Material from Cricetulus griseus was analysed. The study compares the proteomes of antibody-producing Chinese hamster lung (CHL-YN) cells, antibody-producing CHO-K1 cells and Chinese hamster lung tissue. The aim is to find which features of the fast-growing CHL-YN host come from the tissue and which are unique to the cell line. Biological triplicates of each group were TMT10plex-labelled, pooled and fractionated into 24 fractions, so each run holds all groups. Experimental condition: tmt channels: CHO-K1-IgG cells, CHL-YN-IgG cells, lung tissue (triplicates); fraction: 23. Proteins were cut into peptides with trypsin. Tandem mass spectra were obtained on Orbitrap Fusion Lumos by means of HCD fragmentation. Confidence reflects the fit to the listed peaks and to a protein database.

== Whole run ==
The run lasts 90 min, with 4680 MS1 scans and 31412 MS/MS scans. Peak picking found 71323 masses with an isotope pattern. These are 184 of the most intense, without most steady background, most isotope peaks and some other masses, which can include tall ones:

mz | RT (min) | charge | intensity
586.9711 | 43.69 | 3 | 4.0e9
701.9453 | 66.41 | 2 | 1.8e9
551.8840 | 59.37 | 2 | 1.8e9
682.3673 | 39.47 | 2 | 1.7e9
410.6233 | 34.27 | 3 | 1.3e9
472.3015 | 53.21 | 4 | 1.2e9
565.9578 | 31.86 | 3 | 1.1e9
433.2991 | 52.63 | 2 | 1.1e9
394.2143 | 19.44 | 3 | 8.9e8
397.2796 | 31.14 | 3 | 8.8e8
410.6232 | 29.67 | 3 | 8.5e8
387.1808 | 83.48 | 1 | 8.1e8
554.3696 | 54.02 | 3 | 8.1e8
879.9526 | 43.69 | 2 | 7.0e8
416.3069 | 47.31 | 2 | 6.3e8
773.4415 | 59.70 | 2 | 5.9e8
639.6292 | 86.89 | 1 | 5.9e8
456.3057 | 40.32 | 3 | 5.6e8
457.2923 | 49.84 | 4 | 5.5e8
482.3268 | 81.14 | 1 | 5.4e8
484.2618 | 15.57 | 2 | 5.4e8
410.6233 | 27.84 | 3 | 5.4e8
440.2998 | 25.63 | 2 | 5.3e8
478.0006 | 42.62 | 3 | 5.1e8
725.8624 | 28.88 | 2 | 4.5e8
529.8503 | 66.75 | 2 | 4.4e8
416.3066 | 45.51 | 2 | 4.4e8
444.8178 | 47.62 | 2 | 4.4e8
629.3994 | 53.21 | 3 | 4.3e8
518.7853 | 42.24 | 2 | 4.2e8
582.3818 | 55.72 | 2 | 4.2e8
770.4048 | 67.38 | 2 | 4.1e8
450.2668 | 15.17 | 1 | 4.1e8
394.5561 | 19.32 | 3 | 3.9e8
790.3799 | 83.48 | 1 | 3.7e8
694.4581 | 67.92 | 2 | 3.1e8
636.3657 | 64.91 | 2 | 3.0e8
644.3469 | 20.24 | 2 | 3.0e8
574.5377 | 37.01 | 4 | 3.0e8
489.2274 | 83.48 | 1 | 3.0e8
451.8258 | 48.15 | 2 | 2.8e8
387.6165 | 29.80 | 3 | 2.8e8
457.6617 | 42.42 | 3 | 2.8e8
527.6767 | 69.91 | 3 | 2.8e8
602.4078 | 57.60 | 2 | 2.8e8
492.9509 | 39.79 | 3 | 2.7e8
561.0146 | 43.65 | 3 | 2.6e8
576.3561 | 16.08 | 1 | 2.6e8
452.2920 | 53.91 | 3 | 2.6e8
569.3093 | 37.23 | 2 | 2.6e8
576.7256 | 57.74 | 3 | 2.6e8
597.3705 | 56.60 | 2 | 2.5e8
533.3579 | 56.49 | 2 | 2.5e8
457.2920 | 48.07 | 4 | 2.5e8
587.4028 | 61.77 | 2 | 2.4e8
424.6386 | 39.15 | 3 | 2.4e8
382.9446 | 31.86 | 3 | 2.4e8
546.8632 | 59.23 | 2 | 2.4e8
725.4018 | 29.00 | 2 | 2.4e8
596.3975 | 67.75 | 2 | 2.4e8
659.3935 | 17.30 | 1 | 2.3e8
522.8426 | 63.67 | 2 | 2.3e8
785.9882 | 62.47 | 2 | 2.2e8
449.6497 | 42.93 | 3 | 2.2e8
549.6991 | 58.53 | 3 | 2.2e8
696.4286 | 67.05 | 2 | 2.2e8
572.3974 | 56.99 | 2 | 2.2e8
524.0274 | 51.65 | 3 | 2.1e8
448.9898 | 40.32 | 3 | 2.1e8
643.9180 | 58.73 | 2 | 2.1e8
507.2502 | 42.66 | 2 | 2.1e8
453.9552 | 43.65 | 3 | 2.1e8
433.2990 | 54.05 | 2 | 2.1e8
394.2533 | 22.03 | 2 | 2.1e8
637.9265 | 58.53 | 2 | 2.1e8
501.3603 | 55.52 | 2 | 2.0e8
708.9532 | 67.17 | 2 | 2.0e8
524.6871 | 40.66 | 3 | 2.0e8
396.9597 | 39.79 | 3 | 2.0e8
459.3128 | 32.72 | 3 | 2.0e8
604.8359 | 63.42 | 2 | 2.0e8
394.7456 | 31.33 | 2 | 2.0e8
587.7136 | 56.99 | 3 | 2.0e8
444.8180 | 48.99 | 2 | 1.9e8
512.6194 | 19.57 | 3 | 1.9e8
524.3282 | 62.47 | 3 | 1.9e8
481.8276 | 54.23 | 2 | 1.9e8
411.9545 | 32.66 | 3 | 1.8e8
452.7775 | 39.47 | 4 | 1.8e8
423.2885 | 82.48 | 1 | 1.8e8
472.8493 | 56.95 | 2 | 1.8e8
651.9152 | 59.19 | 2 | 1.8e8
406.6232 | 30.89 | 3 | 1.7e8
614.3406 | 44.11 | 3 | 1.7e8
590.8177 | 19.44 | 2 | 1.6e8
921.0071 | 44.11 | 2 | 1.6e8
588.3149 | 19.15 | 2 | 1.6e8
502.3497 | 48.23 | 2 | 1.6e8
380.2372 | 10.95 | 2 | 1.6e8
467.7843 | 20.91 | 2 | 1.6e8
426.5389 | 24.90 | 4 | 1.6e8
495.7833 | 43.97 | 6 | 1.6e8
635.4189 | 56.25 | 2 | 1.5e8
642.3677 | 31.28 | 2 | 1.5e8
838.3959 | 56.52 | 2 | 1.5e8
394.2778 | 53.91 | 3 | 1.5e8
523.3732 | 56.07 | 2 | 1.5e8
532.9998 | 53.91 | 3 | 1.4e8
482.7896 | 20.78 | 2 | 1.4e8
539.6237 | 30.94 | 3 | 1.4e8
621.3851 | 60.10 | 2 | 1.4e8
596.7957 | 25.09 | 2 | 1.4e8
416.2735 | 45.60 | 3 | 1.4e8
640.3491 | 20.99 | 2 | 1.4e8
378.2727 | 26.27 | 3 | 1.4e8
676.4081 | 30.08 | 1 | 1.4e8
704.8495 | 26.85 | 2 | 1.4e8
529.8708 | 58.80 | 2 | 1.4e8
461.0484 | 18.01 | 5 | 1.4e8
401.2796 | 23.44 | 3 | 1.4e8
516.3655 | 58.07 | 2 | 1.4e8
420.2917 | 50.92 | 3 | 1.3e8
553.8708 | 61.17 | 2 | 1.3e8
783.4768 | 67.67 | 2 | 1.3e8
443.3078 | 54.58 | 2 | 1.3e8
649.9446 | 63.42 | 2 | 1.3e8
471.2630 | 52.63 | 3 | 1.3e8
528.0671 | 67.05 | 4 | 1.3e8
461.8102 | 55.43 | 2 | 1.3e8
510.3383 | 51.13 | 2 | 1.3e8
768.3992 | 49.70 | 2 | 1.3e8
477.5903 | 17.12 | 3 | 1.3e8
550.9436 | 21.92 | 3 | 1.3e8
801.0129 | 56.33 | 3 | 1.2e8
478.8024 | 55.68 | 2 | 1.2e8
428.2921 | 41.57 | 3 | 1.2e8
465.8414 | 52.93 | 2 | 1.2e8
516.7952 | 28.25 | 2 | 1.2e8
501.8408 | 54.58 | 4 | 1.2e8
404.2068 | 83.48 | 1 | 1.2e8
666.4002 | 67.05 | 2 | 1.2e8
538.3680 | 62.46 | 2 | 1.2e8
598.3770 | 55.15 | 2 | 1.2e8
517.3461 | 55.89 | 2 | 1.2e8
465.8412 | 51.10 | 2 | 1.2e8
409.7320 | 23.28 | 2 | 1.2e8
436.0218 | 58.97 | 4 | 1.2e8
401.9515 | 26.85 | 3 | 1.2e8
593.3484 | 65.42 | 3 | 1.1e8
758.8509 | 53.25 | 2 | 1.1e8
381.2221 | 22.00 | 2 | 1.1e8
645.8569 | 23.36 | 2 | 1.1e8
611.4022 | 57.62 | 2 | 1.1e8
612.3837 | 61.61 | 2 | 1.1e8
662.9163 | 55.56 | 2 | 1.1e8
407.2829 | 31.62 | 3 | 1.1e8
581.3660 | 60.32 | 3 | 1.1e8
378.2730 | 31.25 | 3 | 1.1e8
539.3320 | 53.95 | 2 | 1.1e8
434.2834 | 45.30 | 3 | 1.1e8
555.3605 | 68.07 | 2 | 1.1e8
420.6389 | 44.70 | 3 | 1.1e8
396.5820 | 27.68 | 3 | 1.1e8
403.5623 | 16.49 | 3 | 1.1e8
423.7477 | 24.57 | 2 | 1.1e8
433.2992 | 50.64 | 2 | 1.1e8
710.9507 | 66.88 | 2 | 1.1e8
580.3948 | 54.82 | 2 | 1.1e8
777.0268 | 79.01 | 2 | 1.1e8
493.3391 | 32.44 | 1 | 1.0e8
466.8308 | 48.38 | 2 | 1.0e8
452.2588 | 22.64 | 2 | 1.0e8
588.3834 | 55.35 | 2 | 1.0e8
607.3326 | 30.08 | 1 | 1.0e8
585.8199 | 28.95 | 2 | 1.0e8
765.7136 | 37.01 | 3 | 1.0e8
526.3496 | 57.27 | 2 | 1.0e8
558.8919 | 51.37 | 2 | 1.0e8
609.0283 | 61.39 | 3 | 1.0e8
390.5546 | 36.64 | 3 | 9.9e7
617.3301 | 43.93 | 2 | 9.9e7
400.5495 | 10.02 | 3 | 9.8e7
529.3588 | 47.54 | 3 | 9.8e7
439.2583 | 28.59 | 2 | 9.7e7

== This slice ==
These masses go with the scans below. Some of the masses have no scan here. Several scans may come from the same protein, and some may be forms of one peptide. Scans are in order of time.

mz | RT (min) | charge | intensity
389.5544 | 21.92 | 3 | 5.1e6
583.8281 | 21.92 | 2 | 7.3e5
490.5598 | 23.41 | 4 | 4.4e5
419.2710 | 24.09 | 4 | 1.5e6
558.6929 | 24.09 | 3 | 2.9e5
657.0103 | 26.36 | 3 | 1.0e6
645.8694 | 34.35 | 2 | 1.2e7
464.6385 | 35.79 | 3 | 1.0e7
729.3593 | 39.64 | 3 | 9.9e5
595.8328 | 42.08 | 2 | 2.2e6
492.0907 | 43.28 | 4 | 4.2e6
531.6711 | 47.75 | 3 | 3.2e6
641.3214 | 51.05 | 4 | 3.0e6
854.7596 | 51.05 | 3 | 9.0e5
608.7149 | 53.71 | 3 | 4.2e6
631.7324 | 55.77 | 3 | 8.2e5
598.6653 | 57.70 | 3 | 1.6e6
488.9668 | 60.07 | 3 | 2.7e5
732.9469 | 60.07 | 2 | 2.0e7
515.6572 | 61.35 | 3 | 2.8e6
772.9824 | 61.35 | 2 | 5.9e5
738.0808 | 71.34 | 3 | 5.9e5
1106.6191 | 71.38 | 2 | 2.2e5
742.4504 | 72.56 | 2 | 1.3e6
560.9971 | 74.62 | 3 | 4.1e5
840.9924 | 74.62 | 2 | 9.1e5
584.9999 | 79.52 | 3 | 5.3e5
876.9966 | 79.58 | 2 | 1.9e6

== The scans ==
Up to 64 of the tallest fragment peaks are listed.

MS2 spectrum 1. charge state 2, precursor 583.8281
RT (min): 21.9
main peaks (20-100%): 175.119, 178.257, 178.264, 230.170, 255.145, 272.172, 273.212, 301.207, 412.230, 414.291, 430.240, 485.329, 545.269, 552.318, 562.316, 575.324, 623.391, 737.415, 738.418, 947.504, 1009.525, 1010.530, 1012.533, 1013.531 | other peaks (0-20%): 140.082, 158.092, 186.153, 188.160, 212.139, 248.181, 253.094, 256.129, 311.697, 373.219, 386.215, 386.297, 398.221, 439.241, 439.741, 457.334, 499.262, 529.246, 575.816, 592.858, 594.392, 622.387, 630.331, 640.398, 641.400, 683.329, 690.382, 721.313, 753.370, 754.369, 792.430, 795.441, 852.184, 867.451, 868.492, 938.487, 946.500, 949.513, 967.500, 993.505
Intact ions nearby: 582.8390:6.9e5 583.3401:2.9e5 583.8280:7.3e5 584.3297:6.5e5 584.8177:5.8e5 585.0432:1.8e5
Matched peaks: {"175.119": "y1 +R", "272.172": "y2 +P", "373.219": "y3 +T", "430.240": "y4 +G", "545.269": "y5 +N(deam)", "753.370": "y7 +AH", "301.207": "b1 +(tmt)-A", "414.291": "b2 +L", "485.329": "b3 +A", "622.387": "b4 +H", "311.697": "b4++", "737.415": "b5 +N(deam)", "158.092": "y1-NH3", "255.145": "y2-NH3", "412.230": "y4-H2O", "439.241": "b7-H2O++", "273.212": "a1", "386.297": "a2", "457.334": "a3", "594.392": "a4", "253.094": "HN(deam) internal", "256.129": "GTP internal", "230.170": "cleaved tag"}
Top hit: (tmt)-ALAHN(deam)GTPR
Posterior probability: 0.99
From: Ras-related GTP-binding protein (Rragc, A0A3L7I8K9)

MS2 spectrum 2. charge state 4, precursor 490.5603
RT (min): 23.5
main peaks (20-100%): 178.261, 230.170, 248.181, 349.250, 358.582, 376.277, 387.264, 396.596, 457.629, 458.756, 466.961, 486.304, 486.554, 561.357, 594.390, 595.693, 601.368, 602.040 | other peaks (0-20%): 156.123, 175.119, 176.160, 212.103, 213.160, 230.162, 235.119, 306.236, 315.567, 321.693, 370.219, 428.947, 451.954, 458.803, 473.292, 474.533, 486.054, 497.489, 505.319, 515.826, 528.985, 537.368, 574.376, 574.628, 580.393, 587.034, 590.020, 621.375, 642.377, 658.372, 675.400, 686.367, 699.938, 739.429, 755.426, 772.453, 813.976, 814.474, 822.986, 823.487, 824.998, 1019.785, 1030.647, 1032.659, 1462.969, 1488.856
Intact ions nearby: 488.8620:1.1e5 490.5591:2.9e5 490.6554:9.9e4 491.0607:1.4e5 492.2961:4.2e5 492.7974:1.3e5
Matched peaks: {"376.277": "y1 +K(tmt)", "561.357": "y3 +AN", "675.400": "y4 +N", "772.453": "y5 +P", "315.567": "b2+++ +(tmt)-K(tmt)K(tmt)", "537.368": "b3++ +E", "358.582": "b3+++", "594.390": "b4++ +N", "396.596": "b4+++", "428.947": "b5+++ +P", "699.938": "b6++ +N", "466.961": "b6+++", "473.292": "y2-NH3", "658.372": "y4-NH3", "755.426": "y5-NH3", "486.054": "precursor-H2O++++", "486.304": "precursor-NH3++++", "230.170": "cleaved tag", "486.554": "precursor-NH3++++ iso1"}
Top hit: (tmt)-K(tmt)K(tmt)ENPNANK(tmt)
Posterior probability: 0.98
From: Myosin-6 (LOC100770130, A0A9J7KBY1)

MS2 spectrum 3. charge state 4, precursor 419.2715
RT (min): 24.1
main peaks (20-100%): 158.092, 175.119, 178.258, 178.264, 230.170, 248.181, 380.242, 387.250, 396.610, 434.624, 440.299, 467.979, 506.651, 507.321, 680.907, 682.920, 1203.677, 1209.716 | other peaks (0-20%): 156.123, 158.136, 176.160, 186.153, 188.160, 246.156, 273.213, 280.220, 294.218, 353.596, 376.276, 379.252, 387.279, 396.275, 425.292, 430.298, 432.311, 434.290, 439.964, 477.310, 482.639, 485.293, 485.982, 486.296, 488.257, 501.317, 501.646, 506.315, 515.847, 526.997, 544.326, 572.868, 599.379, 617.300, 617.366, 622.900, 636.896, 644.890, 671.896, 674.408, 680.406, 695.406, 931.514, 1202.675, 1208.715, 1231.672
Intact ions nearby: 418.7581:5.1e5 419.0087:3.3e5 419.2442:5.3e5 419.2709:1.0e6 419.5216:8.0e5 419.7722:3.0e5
Matched peaks: {"175.119": "y1 +R", "246.156": "y2 +A", "488.257": "y4 +NQ", "617.300": "y5 +E", "544.326": "y7++ +LK(tmt)", "294.218": "b1++ +(tmt)-K(tmt)", "396.275": "b4+++ +LK(tmt)E", "434.290": "b5+++ +N", "158.092": "y1-NH3", "230.170": "cleaved tag"}
Top hit: (tmt)-K(tmt)LK(tmt)ENQAR
Posterior probability: 0.90
From: Myosin-6 (LOC100770130, A0A9J7KBY1)

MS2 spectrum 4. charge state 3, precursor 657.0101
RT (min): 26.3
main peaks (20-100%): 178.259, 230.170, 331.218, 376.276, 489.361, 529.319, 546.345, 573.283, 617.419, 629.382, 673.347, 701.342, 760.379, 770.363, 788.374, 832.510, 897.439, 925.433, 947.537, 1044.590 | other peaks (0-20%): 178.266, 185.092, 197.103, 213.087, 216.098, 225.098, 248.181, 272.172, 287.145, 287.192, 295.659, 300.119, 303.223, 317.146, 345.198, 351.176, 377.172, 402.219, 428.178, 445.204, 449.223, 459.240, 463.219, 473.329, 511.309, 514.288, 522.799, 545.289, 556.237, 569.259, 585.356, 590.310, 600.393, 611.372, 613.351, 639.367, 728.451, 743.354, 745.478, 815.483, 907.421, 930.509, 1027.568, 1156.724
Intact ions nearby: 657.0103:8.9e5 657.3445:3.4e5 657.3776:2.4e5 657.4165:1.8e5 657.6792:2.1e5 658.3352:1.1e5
Matched peaks: {"376.276": "y1 +K(tmt)", "489.361": "y2 +L", "617.419": "y3 +Q", "745.478": "y4 +Q", "832.510": "y5 +S", "947.537": "y6 +D", "1044.590": "y7 +P", "522.799": "y7++", "345.198": "b1 +(tmt)-D", "402.219": "b2 +G", "459.240": "b3 +G", "573.283": "b4 +N", "701.342": "b5 +Q", "788.374": "b6 +S", "925.433": "b7 +H", "463.219": "b7++", "569.259": "b9++ +PD", "600.393": "y3-NH3", "728.451": "y4-NH3", "815.483": "y5-NH3", "930.509": "y6-NH3", "1027.568": "y7-NH3", "514.288": "y7-NH3++", "770.363": "b6-H2O", "907.421": "b7-H2O", "545.289": "a4", "673.347": "a5", "760.379": "a6", "897.439": "a7", "185.092": "PD-CO internal", "197.103": "SH-CO internal", "213.087": "PD internal", "216.098": "QS internal", "225.098": "SH internal", "300.119": "PDS internal", "428.178": "PDSQ internal", "556.237": "PDSQQ internal", "230.170": "cleaved tag"}
Top hit: (tmt)-DGGNQSHPDSQQLK(tmt)
Posterior probability: 0.99
From: Kinesin-like protein KIF15 (Kif15, A0A8C2QL71)

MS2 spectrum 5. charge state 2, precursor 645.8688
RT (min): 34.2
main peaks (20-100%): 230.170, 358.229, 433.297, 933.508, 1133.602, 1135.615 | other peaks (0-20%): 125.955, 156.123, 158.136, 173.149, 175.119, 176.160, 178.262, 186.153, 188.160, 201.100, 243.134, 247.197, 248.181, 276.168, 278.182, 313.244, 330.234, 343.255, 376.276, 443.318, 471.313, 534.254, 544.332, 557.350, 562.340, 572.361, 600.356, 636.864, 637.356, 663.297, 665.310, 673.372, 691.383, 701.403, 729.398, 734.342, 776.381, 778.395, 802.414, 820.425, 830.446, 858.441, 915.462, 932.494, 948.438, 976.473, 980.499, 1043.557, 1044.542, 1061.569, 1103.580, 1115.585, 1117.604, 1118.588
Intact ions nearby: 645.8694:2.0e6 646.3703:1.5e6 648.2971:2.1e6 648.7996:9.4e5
Matched peaks: {"376.276": "y1 +K(tmt)", "433.297": "y2 +G", "562.340": "y3 +E", "691.383": "y4 +E", "820.425": "y5 +E", "933.508": "y6 +L", "358.229": "b1 +(tmt)-Q", "471.313": "b2 +L", "600.356": "b3 +E", "729.398": "b4 +E", "858.441": "b5 +E", "915.462": "b6 +G", "544.332": "y3-H2O", "673.372": "y4-H2O", "802.414": "y5-H2O", "330.234": "a1", "443.318": "a2", "572.361": "a3", "701.403": "a4", "830.446": "a5", "636.864": "precursor-H2O++", "637.356": "precursor-NH3++", "243.134": "LE internal", "230.170": "cleaved tag"}
Top hit: (tmt)-QLEEEGK(tmt)
Posterior probability: 0.99
From: Myosin-6 (LOC100770130, A0A9J7KBY1)

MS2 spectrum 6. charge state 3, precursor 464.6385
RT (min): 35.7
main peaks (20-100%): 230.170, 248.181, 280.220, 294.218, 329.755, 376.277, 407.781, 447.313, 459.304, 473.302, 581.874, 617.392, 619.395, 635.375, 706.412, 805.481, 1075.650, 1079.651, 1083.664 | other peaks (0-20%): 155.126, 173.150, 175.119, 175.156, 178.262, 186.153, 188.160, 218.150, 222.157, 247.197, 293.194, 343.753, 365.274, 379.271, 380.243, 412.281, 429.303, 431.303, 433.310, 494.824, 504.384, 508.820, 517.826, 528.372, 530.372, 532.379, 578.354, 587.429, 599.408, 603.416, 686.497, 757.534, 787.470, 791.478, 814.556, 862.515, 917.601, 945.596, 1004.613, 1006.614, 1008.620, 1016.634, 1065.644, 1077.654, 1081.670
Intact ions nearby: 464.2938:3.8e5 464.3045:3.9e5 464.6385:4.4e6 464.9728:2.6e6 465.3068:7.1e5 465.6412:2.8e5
Matched peaks: no ion series assigned
Top hit: no confident match

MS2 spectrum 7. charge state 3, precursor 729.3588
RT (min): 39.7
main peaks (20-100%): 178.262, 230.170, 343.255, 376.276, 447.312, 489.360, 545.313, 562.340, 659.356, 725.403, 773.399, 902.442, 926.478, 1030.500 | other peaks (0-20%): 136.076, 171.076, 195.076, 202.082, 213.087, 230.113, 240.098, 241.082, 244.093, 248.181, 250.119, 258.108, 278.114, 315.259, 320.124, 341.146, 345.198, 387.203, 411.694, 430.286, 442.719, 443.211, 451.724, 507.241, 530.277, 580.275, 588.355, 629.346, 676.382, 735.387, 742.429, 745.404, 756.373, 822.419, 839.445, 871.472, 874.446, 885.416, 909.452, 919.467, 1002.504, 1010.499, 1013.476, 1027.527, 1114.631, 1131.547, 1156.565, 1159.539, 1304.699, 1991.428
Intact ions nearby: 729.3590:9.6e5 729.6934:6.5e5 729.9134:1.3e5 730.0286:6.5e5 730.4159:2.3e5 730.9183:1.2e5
Matched peaks: {"376.276": "y1 +K(tmt)", "447.312": "y2 +A", "562.340": "y3 +D", "725.403": "y4 +Y", "839.445": "y5 +N", "926.478": "y6 +S", "1027.527": "y7 +T", "1156.565": "y8 +E", "343.255": "b1 +(tmt)-I", "430.286": "b2 +S", "545.313": "b3 +D", "659.356": "b4 +N", "773.399": "b5 +N", "902.442": "b6 +E", "1030.500": "b7 +Q", "1159.539": "b8 +E", "822.419": "y5-NH3", "909.452": "y6-NH3", "1010.499": "y7-NH3", "756.373": "b5-NH3", "885.416": "b6-NH3", "1013.476": "b7-NH3", "315.259": "a1", "745.404": "a5", "874.446": "a6", "1002.504": "a7", "1131.547": "a8", "202.082": "SN internal", "230.113": "EQ-CO internal", "240.098": "EQ-H2O internal", "244.093": "NE internal", "250.119": "NY-CO internal", "258.108": "EQ internal", "278.114": "NY internal", "136.076": "Imm-Y", "230.170": "cleaved tag"}
Top hit: (tmt)-ISDNNEQETSNYDAK(tmt)
Posterior probability: 0.99
From: General transcription factor 3C polypeptide 3 (Gtf3c3, G3IKV5)

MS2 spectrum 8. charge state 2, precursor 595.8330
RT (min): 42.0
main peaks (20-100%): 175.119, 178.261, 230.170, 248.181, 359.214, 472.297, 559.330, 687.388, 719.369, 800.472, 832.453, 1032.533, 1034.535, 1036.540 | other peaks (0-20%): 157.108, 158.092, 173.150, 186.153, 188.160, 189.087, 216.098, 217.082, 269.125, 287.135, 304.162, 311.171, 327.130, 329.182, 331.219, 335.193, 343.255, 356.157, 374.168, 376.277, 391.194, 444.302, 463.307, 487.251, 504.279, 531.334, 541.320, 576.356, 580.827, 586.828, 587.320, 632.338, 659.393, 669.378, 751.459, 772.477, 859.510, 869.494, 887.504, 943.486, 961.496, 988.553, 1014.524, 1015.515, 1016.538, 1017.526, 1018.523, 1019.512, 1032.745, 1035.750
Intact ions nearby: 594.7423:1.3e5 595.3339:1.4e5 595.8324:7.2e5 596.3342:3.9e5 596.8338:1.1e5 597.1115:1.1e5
Matched peaks: {"175.119": "y1 +R", "304.162": "y2 +E", "391.194": "y3 +S", "504.279": "y4 +L", "632.338": "y5 +Q", "719.369": "y6 +S", "832.453": "y7 +L", "359.214": "b1 +(tmt)-E", "472.297": "b2 +L", "559.330": "b3 +S", "687.388": "b4 +Q", "800.472": "b5 +L", "887.504": "b6 +S", "1016.538": "b7 +E", "157.108": "y1-H2O", "158.092": "y1-NH3", "287.135": "y2-NH3", "374.168": "y3-NH3", "487.251": "y4-NH3", "541.320": "b3-H2O", "669.378": "b4-H2O", "869.494": "b6-H2O", "331.219": "a1", "444.302": "a2", "531.334": "a3", "659.393": "a4", "772.477": "a5", "859.510": "a6", "988.553": "a7", "586.828": "precursor-H2O++", "587.320": "precursor-NH3++", "189.087": "SE-CO internal", "216.098": "SQ internal", "217.082": "SE internal", "311.171": "LSQ-H2O internal", "329.182": "LSQ internal", "230.170": "cleaved tag"}
Top hit: (tmt)-ELSQLSER
Posterior probability: 0.99
From: Kinesin-like protein KIF15 (Kif15, A0A8C2QL71)

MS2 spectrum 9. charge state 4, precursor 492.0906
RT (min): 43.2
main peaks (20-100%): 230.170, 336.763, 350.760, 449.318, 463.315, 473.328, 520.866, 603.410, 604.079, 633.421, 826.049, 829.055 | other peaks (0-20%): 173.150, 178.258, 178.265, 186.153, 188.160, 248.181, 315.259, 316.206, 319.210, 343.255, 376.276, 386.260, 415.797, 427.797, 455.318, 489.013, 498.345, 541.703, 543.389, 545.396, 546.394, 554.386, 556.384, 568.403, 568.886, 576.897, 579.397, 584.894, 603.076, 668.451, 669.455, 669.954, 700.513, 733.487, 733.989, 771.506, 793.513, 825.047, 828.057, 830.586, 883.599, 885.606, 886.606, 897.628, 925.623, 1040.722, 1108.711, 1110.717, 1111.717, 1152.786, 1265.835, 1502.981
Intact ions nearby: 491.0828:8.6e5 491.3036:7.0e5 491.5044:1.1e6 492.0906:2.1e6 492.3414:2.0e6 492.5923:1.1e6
Matched peaks: {"376.276": "y1 +K(tmt)", "473.328": "y2 +P", "830.586": "y3 +K(tmt)", "415.797": "y3++", "1040.722": "y5 +PL", "520.866": "y5++", "556.384": "y6++ +A", "584.894": "y7++ +G", "1265.835": "y8 +P", "633.421": "y8++", "541.703": "y9+++ +K(tmt)", "343.255": "b1 +(tmt)-L", "700.513": "b2 +K(tmt)", "350.760": "b2++", "427.797": "b4++ +PG", "925.623": "b5 +A", "463.315": "b5++", "498.345": "b8+++ +PLK(tmt)", "455.318": "y2-H2O", "315.259": "a1", "897.628": "a5", "568.403": "PLK(tmt) internal", "793.513": "PGAPLK(tmt) internal", "230.170": "cleaved tag"}
Top hit: (tmt)-LK(tmt)PGAPLK(tmt)PK(tmt)
Posterior probability: 0.99
From: Filamin, beta (Flnb, G3HFM4)

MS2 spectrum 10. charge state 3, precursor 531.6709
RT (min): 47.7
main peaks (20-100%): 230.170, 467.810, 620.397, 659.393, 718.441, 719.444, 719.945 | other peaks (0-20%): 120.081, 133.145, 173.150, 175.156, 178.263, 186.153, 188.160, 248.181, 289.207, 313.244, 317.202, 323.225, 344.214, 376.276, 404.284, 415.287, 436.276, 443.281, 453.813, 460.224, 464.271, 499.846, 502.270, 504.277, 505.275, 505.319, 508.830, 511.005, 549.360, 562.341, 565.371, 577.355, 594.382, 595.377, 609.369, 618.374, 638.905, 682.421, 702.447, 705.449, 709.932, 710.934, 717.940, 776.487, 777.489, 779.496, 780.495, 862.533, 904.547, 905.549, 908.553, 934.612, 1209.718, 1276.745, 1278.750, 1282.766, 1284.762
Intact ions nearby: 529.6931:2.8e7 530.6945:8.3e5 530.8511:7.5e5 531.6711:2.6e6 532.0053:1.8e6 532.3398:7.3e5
Matched peaks: {"376.276": "y1 +K(tmt)", "505.319": "y2 +E", "562.341": "y3 +G", "659.393": "y4 +P", "508.830": "y5++ +K(tmt)", "565.371": "y6++ +L", "638.905": "y7++ +F", "317.202": "b1 +(tmt)-S", "464.271": "b2 +F", "577.355": "b3 +L", "934.612": "b4 +K(tmt)", "467.810": "b4++", "609.369": "b7++ +PGE", "289.207": "a1", "436.276": "a2", "549.360": "a3", "120.081": "Imm-F", "230.170": "cleaved tag"}
Top hit: (tmt)-SFLK(tmt)PGEK(tmt)
Posterior probability: 0.99
From: Paraspeckle component 1 (Pspc1, G3HDG6)

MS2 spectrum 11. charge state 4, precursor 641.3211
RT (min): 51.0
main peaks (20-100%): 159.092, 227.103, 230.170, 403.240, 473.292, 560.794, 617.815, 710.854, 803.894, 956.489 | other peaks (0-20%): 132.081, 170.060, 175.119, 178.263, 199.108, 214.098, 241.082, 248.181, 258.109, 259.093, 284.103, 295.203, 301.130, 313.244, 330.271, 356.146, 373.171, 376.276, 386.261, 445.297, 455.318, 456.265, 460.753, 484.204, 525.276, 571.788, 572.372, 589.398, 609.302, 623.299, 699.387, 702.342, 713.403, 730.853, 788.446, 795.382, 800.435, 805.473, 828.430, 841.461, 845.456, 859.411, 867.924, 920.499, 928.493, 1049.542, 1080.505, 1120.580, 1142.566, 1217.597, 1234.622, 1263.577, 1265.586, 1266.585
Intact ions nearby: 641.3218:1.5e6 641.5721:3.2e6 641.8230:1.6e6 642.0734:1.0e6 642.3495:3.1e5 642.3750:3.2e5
Matched peaks: {"175.119": "y1 +R", "589.398": "y3 +GK(tmt)", "295.203": "y3++", "805.473": "y5 +SE", "403.240": "y5++", "920.499": "y6 +D", "460.753": "y6++", "1049.542": "y7 +E", "525.276": "y7++", "1120.580": "y8 +A", "560.794": "y8++", "1234.622": "y9 +N", "617.815": "y9++", "710.854": "y10++ +W", "803.894": "y11++ +W", "867.924": "y12++ +Q", "473.292": "b2 +DK(tmt)", "699.387": "b4 +PE", "828.430": "b5 +E", "956.489": "b6 +Q", "1142.566": "b7 +W", "571.788": "b7++", "572.372": "y3-NH3", "788.446": "y5-NH3", "1217.597": "y9-NH3", "609.302": "y9-NH3++", "702.342": "y10-NH3++", "795.382": "y11-NH3++", "859.411": "y12-NH3++", "456.265": "b2-NH3", "445.297": "a2", "800.435": "a5", "928.493": "a6", "199.108": "PE-CO internal", "227.103": "PE internal", "241.082": "EE-H2O internal", "258.109": "EQ internal", "259.093": "EE internal", "301.130": "WN internal", "356.146": "PEE internal", "455.318": "K(tmt)P internal", "484.204": "PEEQ internal", "713.403": "K(tmt)PEE internal", "159.092": "Imm-W", "230.170": "cleaved tag"}
Top hit: DK(tmt)PEEQWWNAEDSEGK(tmt)R
Posterior probability: 0.99
From: Adapter molecule crk (I79_014183, G3HTF8)

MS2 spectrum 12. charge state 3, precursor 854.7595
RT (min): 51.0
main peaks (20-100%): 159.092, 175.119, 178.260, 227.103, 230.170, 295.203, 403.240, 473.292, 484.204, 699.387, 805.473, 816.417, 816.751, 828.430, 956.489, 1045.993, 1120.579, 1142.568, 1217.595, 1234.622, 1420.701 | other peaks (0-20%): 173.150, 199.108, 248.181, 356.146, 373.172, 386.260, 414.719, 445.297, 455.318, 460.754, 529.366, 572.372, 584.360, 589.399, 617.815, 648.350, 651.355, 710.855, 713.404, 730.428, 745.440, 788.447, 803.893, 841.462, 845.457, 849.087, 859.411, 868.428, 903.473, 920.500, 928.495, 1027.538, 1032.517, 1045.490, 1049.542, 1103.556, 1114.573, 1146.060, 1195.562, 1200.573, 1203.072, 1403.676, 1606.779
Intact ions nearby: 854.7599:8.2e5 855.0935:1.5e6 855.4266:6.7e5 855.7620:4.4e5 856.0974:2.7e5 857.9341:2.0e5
Same neutral mass as scan 11, at another charge and at about the same time. The peaks in common include that scan's y6, y6++, y7, y8, y9, y9++, y10++ and y11++.
Matched peaks: {"175.119": "y1 +R", "589.399": "y3 +GK(tmt)", "295.203": "y3++", "805.473": "y5 +SE", "403.240": "y5++", "920.500": "y6 +D", "460.754": "y6++", "1049.542": "y7 +E", "1120.579": "y8 +A", "1234.622": "y9 +N", "617.815": "y9++", "1420.701": "y10 +W", "710.855": "y10++", "1606.779": "y11 +W", "803.893": "y11++", "1045.490": "y15++", "816.417": "y16+++ +K(tmt)", "473.292": "b2 +DK(tmt)", "699.387": "b4 +PE", "828.430": "b5 +E", "414.719": "b5++", "956.489": "b6 +Q", "1142.568": "b7 +W", "572.372": "y3-NH3", "788.447": "y5-NH3", "903.473": "y6-NH3", "1032.517": "y7-NH3", "1103.556": "y8-NH3", "1217.595": "y9-NH3", "1403.676": "y10-NH3", "859.411": "y12-NH3++", "445.297": "a2", "928.495": "a6", "1114.573": "a7", "849.087": "precursor-NH3+++", "199.108": "PE-CO internal", "227.103": "PE internal", "356.146": "PEE internal", "455.318": "K(tmt)P internal", "484.204": "PEEQ internal", "584.360": "K(tmt)PE internal", "713.404": "K(tmt)PEE internal", "159.092": "Imm-W", "230.170": "cleaved tag", "816.751": "y16+++ iso1", "1045.993": "y15++ iso1"}
Top hit: DK(tmt)PEEQWWNAEDSEGK(tmt)R
Posterior probability: 0.99
From: Adapter molecule crk (I79_014183, G3HTF8)

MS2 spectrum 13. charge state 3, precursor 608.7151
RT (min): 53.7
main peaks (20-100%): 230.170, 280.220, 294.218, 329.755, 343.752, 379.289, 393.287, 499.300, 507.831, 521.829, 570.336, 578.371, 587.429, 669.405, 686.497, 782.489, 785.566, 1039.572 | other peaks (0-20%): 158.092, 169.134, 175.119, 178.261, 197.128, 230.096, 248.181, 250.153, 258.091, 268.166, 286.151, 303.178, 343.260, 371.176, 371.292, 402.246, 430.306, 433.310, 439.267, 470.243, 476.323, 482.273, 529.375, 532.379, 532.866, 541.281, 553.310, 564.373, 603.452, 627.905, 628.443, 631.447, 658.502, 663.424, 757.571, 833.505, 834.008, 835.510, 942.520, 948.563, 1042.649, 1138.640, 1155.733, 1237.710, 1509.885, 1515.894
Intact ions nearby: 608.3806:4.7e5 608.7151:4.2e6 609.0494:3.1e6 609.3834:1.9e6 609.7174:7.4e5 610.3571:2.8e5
Matched peaks: {"175.119": "y1 +R", "303.178": "y3 +AG", "402.246": "y4 +V", "499.300": "y5 +P", "250.153": "y5++", "570.336": "y6 +A", "669.405": "y7 +V", "782.489": "y8 +L", "942.520": "y9 +C(cam)", "1039.572": "y10 +P", "1138.640": "y11 +V", "1237.710": "y12 +V", "587.429": "b1 +(tmt)-K(tmt)", "294.218": "b1++", "686.497": "b2 +V", "343.752": "b2++", "785.566": "b3 +V", "393.287": "b3++", "1042.649": "b5 +PC(cam)", "521.829": "b5++", "1155.733": "b6 +L", "578.371": "b6++", "627.905": "b7++ +V", "663.424": "b8++ +A", "158.092": "y1-NH3", "286.151": "y3-NH3", "482.273": "y5-NH3", "553.310": "y6-NH3", "658.502": "a2", "757.571": "a3", "169.134": "VP-CO internal", "197.128": "VP internal", "230.096": "PC(cam)-CO internal", "258.091": "PC(cam) internal", "268.166": "VAP internal", "371.176": "PC(cam)L internal", "470.243": "VPC(cam)L internal", "541.281": "PC(cam)LVA internal", "230.170": "cleaved tag"}
Top hit: (tmt)-K(tmt)VVPC(cam)LVAPVAGR
Posterior probability: 0.99
From: Filamin, beta (Flnb, G3HFM4)

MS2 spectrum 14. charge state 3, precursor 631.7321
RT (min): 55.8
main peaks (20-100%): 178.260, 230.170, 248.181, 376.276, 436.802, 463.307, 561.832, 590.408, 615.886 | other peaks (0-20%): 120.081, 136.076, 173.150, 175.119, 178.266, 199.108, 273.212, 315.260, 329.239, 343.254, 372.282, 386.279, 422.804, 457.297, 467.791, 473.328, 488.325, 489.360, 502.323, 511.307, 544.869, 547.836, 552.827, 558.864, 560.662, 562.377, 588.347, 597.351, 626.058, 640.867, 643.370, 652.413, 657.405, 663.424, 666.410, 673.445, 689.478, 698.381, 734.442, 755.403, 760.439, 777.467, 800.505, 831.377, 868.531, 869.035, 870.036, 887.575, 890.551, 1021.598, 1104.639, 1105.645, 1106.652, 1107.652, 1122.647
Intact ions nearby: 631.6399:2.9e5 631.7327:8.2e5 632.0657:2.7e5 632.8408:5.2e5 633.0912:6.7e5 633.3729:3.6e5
Matched peaks: {"376.276": "y1 +K(tmt)", "463.307": "y2 +S", "562.377": "y3 +V", "663.424": "y4 +T", "777.467": "y5 +N", "890.551": "y6 +L", "1021.598": "y7 +M", "1122.647": "y8 +T", "386.279": "b3++ +(tmt)-AK(tmt)L", "436.802": "b4++ +T", "502.323": "b5++ +M", "558.864": "b6++ +L", "615.886": "b7++ +N", "666.410": "b8++ +T", "760.439": "y5-NH3", "1104.639": "y8-H2O", "657.405": "b8-H2O++", "273.212": "a1", "626.058": "precursor-NH3+++", "230.170": "cleaved tag"}
Top hit: (tmt)-AK(tmt)LTMLNTVSK(tmt)
Posterior probability: 0.99
From: Endophilin-A2 (I79_008168, G3HCF8)

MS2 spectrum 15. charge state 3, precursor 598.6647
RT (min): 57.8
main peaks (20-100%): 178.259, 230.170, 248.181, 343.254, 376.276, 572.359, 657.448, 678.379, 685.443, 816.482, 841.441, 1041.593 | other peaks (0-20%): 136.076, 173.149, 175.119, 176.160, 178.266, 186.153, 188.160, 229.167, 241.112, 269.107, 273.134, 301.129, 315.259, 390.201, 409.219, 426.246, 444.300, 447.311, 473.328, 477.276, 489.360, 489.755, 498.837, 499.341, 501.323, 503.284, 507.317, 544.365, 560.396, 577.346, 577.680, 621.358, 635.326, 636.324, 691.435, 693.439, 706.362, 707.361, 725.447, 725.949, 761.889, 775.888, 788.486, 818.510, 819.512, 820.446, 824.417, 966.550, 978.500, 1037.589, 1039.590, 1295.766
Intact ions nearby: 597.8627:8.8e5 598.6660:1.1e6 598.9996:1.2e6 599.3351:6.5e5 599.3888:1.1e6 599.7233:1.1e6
Matched peaks: {"376.276": "y1 +K(tmt)", "507.317": "y2 +M", "621.358": "y3 +N", "678.379": "y4 +G", "841.441": "y5 +Y", "978.500": "y6 +H", "489.755": "y6++", "343.254": "b1 +(tmt)-L", "444.300": "b2 +T", "501.323": "b3 +G", "572.359": "b4 +A", "685.443": "b5 +I", "816.482": "b6 +M", "477.276": "b7++ +H", "824.417": "y5-NH3", "315.259": "a1", "473.328": "a3", "544.365": "a4", "657.448": "a5", "788.486": "a6", "241.112": "MH-CO internal", "269.107": "MH internal", "273.134": "HY-CO internal", "301.129": "HY internal", "136.076": "Imm-Y", "230.170": "cleaved tag"}
Top hit: (tmt)-LTGAIMHYGNMK(tmt)
Posterior probability: 0.99
From: Myosin-6 (LOC100770130, A0A9J7KBY1)

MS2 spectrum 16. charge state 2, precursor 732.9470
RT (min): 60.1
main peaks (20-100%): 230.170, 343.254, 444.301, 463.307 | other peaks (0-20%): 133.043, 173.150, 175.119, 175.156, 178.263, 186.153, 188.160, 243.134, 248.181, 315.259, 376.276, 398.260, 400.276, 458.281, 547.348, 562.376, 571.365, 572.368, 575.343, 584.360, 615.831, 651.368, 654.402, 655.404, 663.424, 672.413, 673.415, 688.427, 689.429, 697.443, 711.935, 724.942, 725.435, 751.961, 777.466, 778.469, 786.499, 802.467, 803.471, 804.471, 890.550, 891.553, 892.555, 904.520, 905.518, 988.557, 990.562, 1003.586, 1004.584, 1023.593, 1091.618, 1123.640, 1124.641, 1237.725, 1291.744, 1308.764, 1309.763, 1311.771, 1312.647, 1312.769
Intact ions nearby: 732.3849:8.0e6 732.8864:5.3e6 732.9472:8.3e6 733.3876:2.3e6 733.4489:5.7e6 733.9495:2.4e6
Against scan 14, the neutral mass is about 428.30 Da lighter. The peaks in common include that scan's y1, y2, y3, y4, y5 and y6.
Matched peaks: {"376.276": "y1 +K(tmt)", "463.307": "y2 +S", "562.376": "y3 +V", "663.424": "y4 +T", "777.466": "y5 +N", "890.550": "y6 +L", "343.254": "b1 +(tmt)-L", "444.301": "b2 +T", "575.343": "b3 +M", "688.427": "b4 +L", "802.467": "b5 +N", "1003.586": "y7-H2O", "315.259": "a1", "547.348": "a3", "230.170": "cleaved tag", "891.553": "y6 iso1", "892.555": "y6 iso2"}
Top hit: (tmt)-LTMLNTVSK(tmt)
Posterior probability: 0.99
From: Endophilin-A2 (I79_008168, G3HCF8)

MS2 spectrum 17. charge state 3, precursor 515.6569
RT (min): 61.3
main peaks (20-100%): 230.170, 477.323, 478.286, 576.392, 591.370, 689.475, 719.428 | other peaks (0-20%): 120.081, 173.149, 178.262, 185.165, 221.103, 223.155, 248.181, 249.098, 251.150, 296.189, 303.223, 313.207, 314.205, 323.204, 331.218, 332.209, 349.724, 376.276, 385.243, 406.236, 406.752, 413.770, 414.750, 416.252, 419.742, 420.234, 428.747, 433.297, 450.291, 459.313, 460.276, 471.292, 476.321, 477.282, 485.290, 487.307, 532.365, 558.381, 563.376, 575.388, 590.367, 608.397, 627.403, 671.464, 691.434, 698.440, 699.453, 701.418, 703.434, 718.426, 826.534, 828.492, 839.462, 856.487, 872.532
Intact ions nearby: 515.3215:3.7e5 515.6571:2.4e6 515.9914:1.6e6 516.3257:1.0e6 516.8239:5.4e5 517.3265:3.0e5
Matched peaks: {"376.276": "y1 +K(tmt)", "477.323": "y2 +T", "576.392": "y3 +V", "689.475": "y4 +L", "826.534": "y5 +H", "413.770": "y5++", "331.218": "b1 +(tmt)-T", "478.286": "b2 +F", "591.370": "b3 +L", "719.428": "b4 +Q", "856.487": "b5 +H", "428.747": "b5++", "485.290": "b6++ +L", "459.313": "y2-H2O", "558.381": "y3-H2O", "671.464": "y4-H2O", "460.276": "b2-H2O", "701.418": "b4-H2O", "839.462": "b5-NH3", "419.742": "b5-H2O++", "420.234": "b5-NH3++", "303.223": "a1", "450.291": "a2", "563.376": "a3", "691.434": "a4", "828.492": "a5", "223.155": "HL-CO internal", "251.150": "HL internal", "314.205": "LVT internal", "120.081": "Imm-F", "230.170": "cleaved tag"}
Top hit: (tmt)-TFLQHLVTK(tmt)
Posterior probability: 0.99
From: Kinesin-like protein KIF15 (Kif15, A0A8C2QL71)

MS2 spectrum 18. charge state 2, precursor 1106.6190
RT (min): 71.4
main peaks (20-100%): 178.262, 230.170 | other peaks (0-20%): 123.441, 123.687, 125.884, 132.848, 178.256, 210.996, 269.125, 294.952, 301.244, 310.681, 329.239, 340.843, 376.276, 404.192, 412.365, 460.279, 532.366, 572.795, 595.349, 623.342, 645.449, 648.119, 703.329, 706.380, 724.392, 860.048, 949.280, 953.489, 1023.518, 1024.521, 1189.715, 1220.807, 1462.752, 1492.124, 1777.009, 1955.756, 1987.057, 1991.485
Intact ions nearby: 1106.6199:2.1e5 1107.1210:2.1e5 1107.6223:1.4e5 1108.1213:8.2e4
Matched peaks: {"376.276": "y1 +K(tmt)", "532.366": "y3 +GV", "645.449": "y4 +I", "1189.715": "y9", "329.239": "b1 +(tmt)-V", "460.279": "b2 +M", "623.342": "b3 +Y", "724.392": "b4 +T", "1023.518": "b7 +PMA", "706.380": "b4-H2O", "301.244": "a1", "595.349": "a3", "269.125": "PGN internal", "230.170": "cleaved tag", "1024.521": "b7 iso1"}
Top hit: (tmt)-VMYTPMAPGNYLIGVK(tmt)
Posterior probability: 0.99
From: Filamin, beta (Flnb, G3HFM4)

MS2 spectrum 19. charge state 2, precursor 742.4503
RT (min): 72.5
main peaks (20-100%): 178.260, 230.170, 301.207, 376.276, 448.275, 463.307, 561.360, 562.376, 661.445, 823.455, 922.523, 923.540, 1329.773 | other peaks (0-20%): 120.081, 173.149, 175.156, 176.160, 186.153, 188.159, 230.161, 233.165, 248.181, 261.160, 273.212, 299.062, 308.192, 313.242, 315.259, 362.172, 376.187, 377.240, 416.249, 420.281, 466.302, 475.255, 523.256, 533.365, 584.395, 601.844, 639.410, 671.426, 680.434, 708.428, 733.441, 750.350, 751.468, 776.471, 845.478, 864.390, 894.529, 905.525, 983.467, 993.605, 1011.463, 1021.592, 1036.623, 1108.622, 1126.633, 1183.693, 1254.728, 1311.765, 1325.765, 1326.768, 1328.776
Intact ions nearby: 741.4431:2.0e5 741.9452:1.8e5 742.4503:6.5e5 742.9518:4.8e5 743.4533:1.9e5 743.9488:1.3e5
Matched peaks: {"376.276": "y1 +K(tmt)", "463.307": "y2 +S", "562.376": "y3 +V", "661.445": "y4 +V", "776.471": "y5 +D", "923.540": "y6 +F", "1036.623": "y7 +L", "1183.693": "y8 +F", "301.207": "b1 +(tmt)-A", "448.275": "b2 +F", "561.360": "b3 +L", "708.428": "b4 +F", "823.455": "b5 +D", "922.523": "b6 +V", "1021.592": "b7 +V", "1108.622": "b8 +S", "905.525": "y6-H2O", "273.212": "a1", "420.281": "a2", "533.365": "a3", "680.434": "a4", "894.529": "a6", "733.441": "precursor-H2O++", "233.165": "FL-CO internal", "261.160": "FL internal", "362.172": "FDV internal", "376.187": "LFD internal", "475.255": "LFDV internal", "523.256": "FLFD internal", "120.081": "Imm-F", "230.170": "cleaved tag"}
Top hit: (tmt)-AFLFDVVSK(tmt)
Posterior probability: 0.99
From: Ras-related GTP-binding protein (Rragc, A0A3L7I8K9)

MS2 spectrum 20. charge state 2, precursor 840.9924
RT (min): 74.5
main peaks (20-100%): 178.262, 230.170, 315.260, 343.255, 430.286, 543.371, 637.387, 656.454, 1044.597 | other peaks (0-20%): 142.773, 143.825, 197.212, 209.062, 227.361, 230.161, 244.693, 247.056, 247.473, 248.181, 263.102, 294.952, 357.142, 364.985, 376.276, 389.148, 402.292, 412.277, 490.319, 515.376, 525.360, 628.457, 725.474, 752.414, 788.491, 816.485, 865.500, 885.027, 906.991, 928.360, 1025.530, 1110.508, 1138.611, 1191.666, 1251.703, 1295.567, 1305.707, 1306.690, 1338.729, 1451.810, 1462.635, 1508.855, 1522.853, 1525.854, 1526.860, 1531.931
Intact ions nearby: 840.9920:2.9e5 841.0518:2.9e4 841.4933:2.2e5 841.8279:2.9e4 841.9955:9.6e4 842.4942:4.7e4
Matched peaks: {"376.276": "y1 +K(tmt)", "490.319": "y2 +N", "637.387": "y3 +F", "752.414": "y4 +D", "865.500": "y5 +I", "1025.530": "y6 +C(cam)", "1138.611": "y7 +L", "1251.703": "y8 +L", "1338.729": "y9 +S", "343.255": "b1 +(tmt)-L", "430.286": "b2 +S", "543.371": "b3 +L", "656.454": "b4 +L", "816.485": "b5 +C(cam)", "1044.597": "b7 +ID", "1191.666": "b8 +F", "1305.707": "b9 +N", "412.277": "b2-H2O", "525.360": "b3-H2O", "315.260": "a1", "402.292": "a2", "515.376": "a3", "628.457": "a4", "788.491": "a5", "263.102": "DF internal", "389.148": "C(cam)ID internal", "230.170": "cleaved tag"}
Top hit: (tmt)-LSLLC(cam)IDFNK(tmt)
Posterior probability: 0.99
From: Thimet oligopeptidase (Thop1, A0A9J7JTR1)

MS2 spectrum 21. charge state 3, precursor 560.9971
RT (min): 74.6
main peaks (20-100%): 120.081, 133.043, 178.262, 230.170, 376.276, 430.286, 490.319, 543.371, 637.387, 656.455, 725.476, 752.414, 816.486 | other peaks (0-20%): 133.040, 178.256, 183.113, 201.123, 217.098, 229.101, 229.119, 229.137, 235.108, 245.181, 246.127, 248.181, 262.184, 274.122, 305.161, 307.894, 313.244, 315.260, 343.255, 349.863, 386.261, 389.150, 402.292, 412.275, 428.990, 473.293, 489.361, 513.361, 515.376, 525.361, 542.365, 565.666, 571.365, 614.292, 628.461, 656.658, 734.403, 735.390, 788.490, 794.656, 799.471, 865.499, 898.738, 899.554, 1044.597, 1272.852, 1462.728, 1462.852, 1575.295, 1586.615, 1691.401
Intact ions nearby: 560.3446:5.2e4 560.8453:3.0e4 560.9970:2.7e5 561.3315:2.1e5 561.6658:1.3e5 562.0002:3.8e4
The same neutral mass as scan 20, in a different charge state and at about the same time. Shared peaks include that scan's b4, b5, b7, y1, y2, y3, y4 and y5.
Matched peaks: {"376.276": "y1 +K(tmt)", "490.319": "y2 +N", "637.387": "y3 +F", "752.414": "y4 +D", "865.499": "y5 +I", "343.255": "b1 +(tmt)-L", "430.286": "b2 +S", "543.371": "b3 +L", "656.455": "b4 +L", "816.486": "b5 +C(cam)", "1044.597": "b7 +ID", "473.293": "y2-NH3", "734.403": "y4-H2O", "735.390": "y4-NH3", "412.275": "b2-H2O", "525.361": "b3-H2O", "315.260": "a1", "402.292": "a2", "515.376": "a3", "628.461": "a4", "788.490": "a5", "183.113": "SL-H2O internal", "201.123": "SL internal", "229.119": "ID internal", "246.127": "LC(cam)-CO internal", "274.122": "LC(cam) internal", "389.150": "C(cam)ID internal", "120.081": "Imm-F", "133.043": "Imm-C(cam)", "230.170": "cleaved tag"}
Top hit: (tmt)-LSLLC(cam)IDFNK(tmt)
Posterior probability: 0.99
From: Thimet oligopeptidase (Thop1, A0A9J7JTR1)

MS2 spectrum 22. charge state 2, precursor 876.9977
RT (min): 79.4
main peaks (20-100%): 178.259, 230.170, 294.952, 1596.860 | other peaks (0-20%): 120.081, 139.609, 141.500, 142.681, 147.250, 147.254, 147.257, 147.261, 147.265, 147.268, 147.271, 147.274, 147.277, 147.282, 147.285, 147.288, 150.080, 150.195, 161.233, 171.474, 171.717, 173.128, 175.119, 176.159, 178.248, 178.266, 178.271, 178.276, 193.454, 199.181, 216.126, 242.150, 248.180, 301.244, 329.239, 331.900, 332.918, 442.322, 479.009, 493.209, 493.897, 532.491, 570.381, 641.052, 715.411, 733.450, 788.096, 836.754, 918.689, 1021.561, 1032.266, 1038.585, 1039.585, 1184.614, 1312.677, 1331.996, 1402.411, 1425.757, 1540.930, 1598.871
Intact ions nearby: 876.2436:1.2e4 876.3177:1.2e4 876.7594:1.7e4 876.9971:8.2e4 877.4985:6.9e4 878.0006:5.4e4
Matched peaks: {"175.119": "y1 +R", "715.411": "y7", "329.239": "b1 +(tmt)-V", "442.322": "b2 +I", "570.381": "b3 +Q", "733.450": "b4 +Y", "1038.585": "b7 +FAS", "1021.561": "b7-NH3", "301.244": "a1", "120.081": "Imm-F", "230.170": "cleaved tag"}
Top hit: (tmt)-VIQYFASIAAIGDR
Posterior probability: 0.90
From: Myosin-6 (LOC100770130, A0A9J7KBY1)

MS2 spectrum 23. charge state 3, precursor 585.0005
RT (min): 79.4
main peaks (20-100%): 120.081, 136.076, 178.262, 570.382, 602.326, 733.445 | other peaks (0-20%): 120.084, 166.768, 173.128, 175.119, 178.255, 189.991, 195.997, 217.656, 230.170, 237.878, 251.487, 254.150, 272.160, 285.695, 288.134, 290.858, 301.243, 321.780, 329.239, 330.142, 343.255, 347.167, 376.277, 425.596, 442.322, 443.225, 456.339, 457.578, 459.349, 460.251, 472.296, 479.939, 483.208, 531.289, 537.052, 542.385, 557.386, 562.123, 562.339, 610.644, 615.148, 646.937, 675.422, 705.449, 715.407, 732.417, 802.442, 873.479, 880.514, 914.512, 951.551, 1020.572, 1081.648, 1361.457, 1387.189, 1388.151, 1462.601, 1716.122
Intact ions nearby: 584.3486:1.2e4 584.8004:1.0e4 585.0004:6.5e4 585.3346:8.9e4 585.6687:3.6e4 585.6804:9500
The same neutral mass as scan 22, at another charge and at about the same time. The peaks in common include that scan's b1, b2, b3, b4, y1 and y7.
Matched peaks: {"175.119": "y1 +R", "347.167": "y3 +GD", "460.251": "y4 +I", "531.289": "y5 +A", "602.326": "y6 +A", "715.407": "y7 +I", "802.442": "y8 +S", "873.479": "y9 +A", "329.239": "b1 +(tmt)-V", "442.322": "b2 +I", "570.382": "b3 +Q", "733.445": "b4 +Y", "880.514": "b5 +F", "951.551": "b6 +A", "330.142": "y3-NH3", "443.225": "y4-NH3", "1020.572": "b7-H2O", "301.243": "a1", "542.385": "a3", "705.449": "a4", "254.150": "ASI-H2O internal", "272.160": "ASI internal", "120.081": "Imm-F", "136.076": "Imm-Y", "230.170": "cleaved tag"}
Top hit: (tmt)-VIQYFASIAAIGDR
Posterior probability: 0.99
From: Myosin-6 (LOC100770130, A0A9J7KBY1)

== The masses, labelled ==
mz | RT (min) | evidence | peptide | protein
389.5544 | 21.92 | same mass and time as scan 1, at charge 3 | (tmt)-ALAHN(deam)GTPR | Rragc
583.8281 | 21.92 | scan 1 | (tmt)-ALAHN(deam)GTPR | Rragc
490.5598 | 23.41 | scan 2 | (tmt)-K(tmt)K(tmt)ENPNANK(tmt) | Myosin-6 (A0A9J7KBY1)
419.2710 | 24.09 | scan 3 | (tmt)-K(tmt)LK(tmt)ENQAR | Myosin-6 (A0A9J7KBY1)
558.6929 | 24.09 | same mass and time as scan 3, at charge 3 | (tmt)-K(tmt)LK(tmt)ENQAR | Myosin-6 (A0A9J7KBY1)
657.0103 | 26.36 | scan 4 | (tmt)-DGGNQSHPDSQQLK(tmt) | Kif15
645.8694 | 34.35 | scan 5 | (tmt)-QLEEEGK(tmt) | Myosin-6 (A0A9J7KBY1)
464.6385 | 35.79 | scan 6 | no label | -
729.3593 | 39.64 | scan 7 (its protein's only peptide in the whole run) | (tmt)-ISDNNEQETSNYDAK(tmt) | Gtf3c3 (rests on one peptide)
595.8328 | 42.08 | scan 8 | (tmt)-ELSQLSER | Kif15
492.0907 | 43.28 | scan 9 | (tmt)-LK(tmt)PGAPLK(tmt)PK(tmt) | Flnb
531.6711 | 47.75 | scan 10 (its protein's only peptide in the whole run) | (tmt)-SFLK(tmt)PGEK(tmt) | Pspc1 (rests on one peptide)
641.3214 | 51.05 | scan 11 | DK(tmt)PEEQWWNAEDSEGK(tmt)R | Adapter molecule crk (G3HTF8)
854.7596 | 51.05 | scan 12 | DK(tmt)PEEQWWNAEDSEGK(tmt)R | Adapter molecule crk (G3HTF8)
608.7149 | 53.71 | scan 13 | (tmt)-K(tmt)VVPC(cam)LVAPVAGR | Flnb
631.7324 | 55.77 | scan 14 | (tmt)-AK(tmt)LTMLNTVSK(tmt) | Endophilin-A2 (G3HCF8)
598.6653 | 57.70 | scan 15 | (tmt)-LTGAIMHYGNMK(tmt) | Myosin-6 (A0A9J7KBY1)
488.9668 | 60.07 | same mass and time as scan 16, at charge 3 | (tmt)-LTMLNTVSK(tmt) | Endophilin-A2 (G3HCF8)
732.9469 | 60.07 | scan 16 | (tmt)-LTMLNTVSK(tmt) | Endophilin-A2 (G3HCF8)
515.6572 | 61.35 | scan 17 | (tmt)-TFLQHLVTK(tmt) | Kif15
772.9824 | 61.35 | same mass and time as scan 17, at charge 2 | (tmt)-TFLQHLVTK(tmt) | Kif15
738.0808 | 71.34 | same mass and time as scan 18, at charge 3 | (tmt)-VMYTPMAPGNYLIGVK(tmt) | Flnb
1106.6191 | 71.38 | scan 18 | (tmt)-VMYTPMAPGNYLIGVK(tmt) | Flnb
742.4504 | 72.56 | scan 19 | (tmt)-AFLFDVVSK(tmt) | Rragc
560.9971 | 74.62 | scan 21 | (tmt)-LSLLC(cam)IDFNK(tmt) | Thop1
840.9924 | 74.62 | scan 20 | (tmt)-LSLLC(cam)IDFNK(tmt) | Thop1
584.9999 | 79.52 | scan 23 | (tmt)-VIQYFASIAAIGDR | Myosin-6 (A0A9J7KBY1)
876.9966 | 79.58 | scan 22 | (tmt)-VIQYFASIAAIGDR | Myosin-6 (A0A9J7KBY1)

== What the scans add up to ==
- Scans 1 and 19: 2 peptides of Ras-related GTP-binding protein (Rragc, A0A3L7I8K9). These scans cover residues 258-266 and 387-395 of its 398 residues.
- Scans 2, 3, 5, 15, 22 and 23: 5 peptides of Myosin-6 (LOC100770130, A0A9J7KBY1). These scans cover residues 191-213, 352-363, 1108-1115 and 1319-1325 of its 1937 residues.
- Scans 4, 8 and 17: 3 peptides of Kinesin-like protein KIF15 (Kif15, A0A8C2QL71). These scans cover residues 831-838, 1171-1179 and 1230-1243 of its 1389 residues.
- Scans 9, 13 and 18: 3 peptides of Filamin, beta (Flnb, G3HFM4). These scans cover residues 242-251, 987-999 and 2440-2455 of its 2602 residues.
- Scans 14 and 16: 2 peptides of Endophilin-A2 (I79_008168, G3HCF8). These scans cover residues 66-76 of its 368 residues.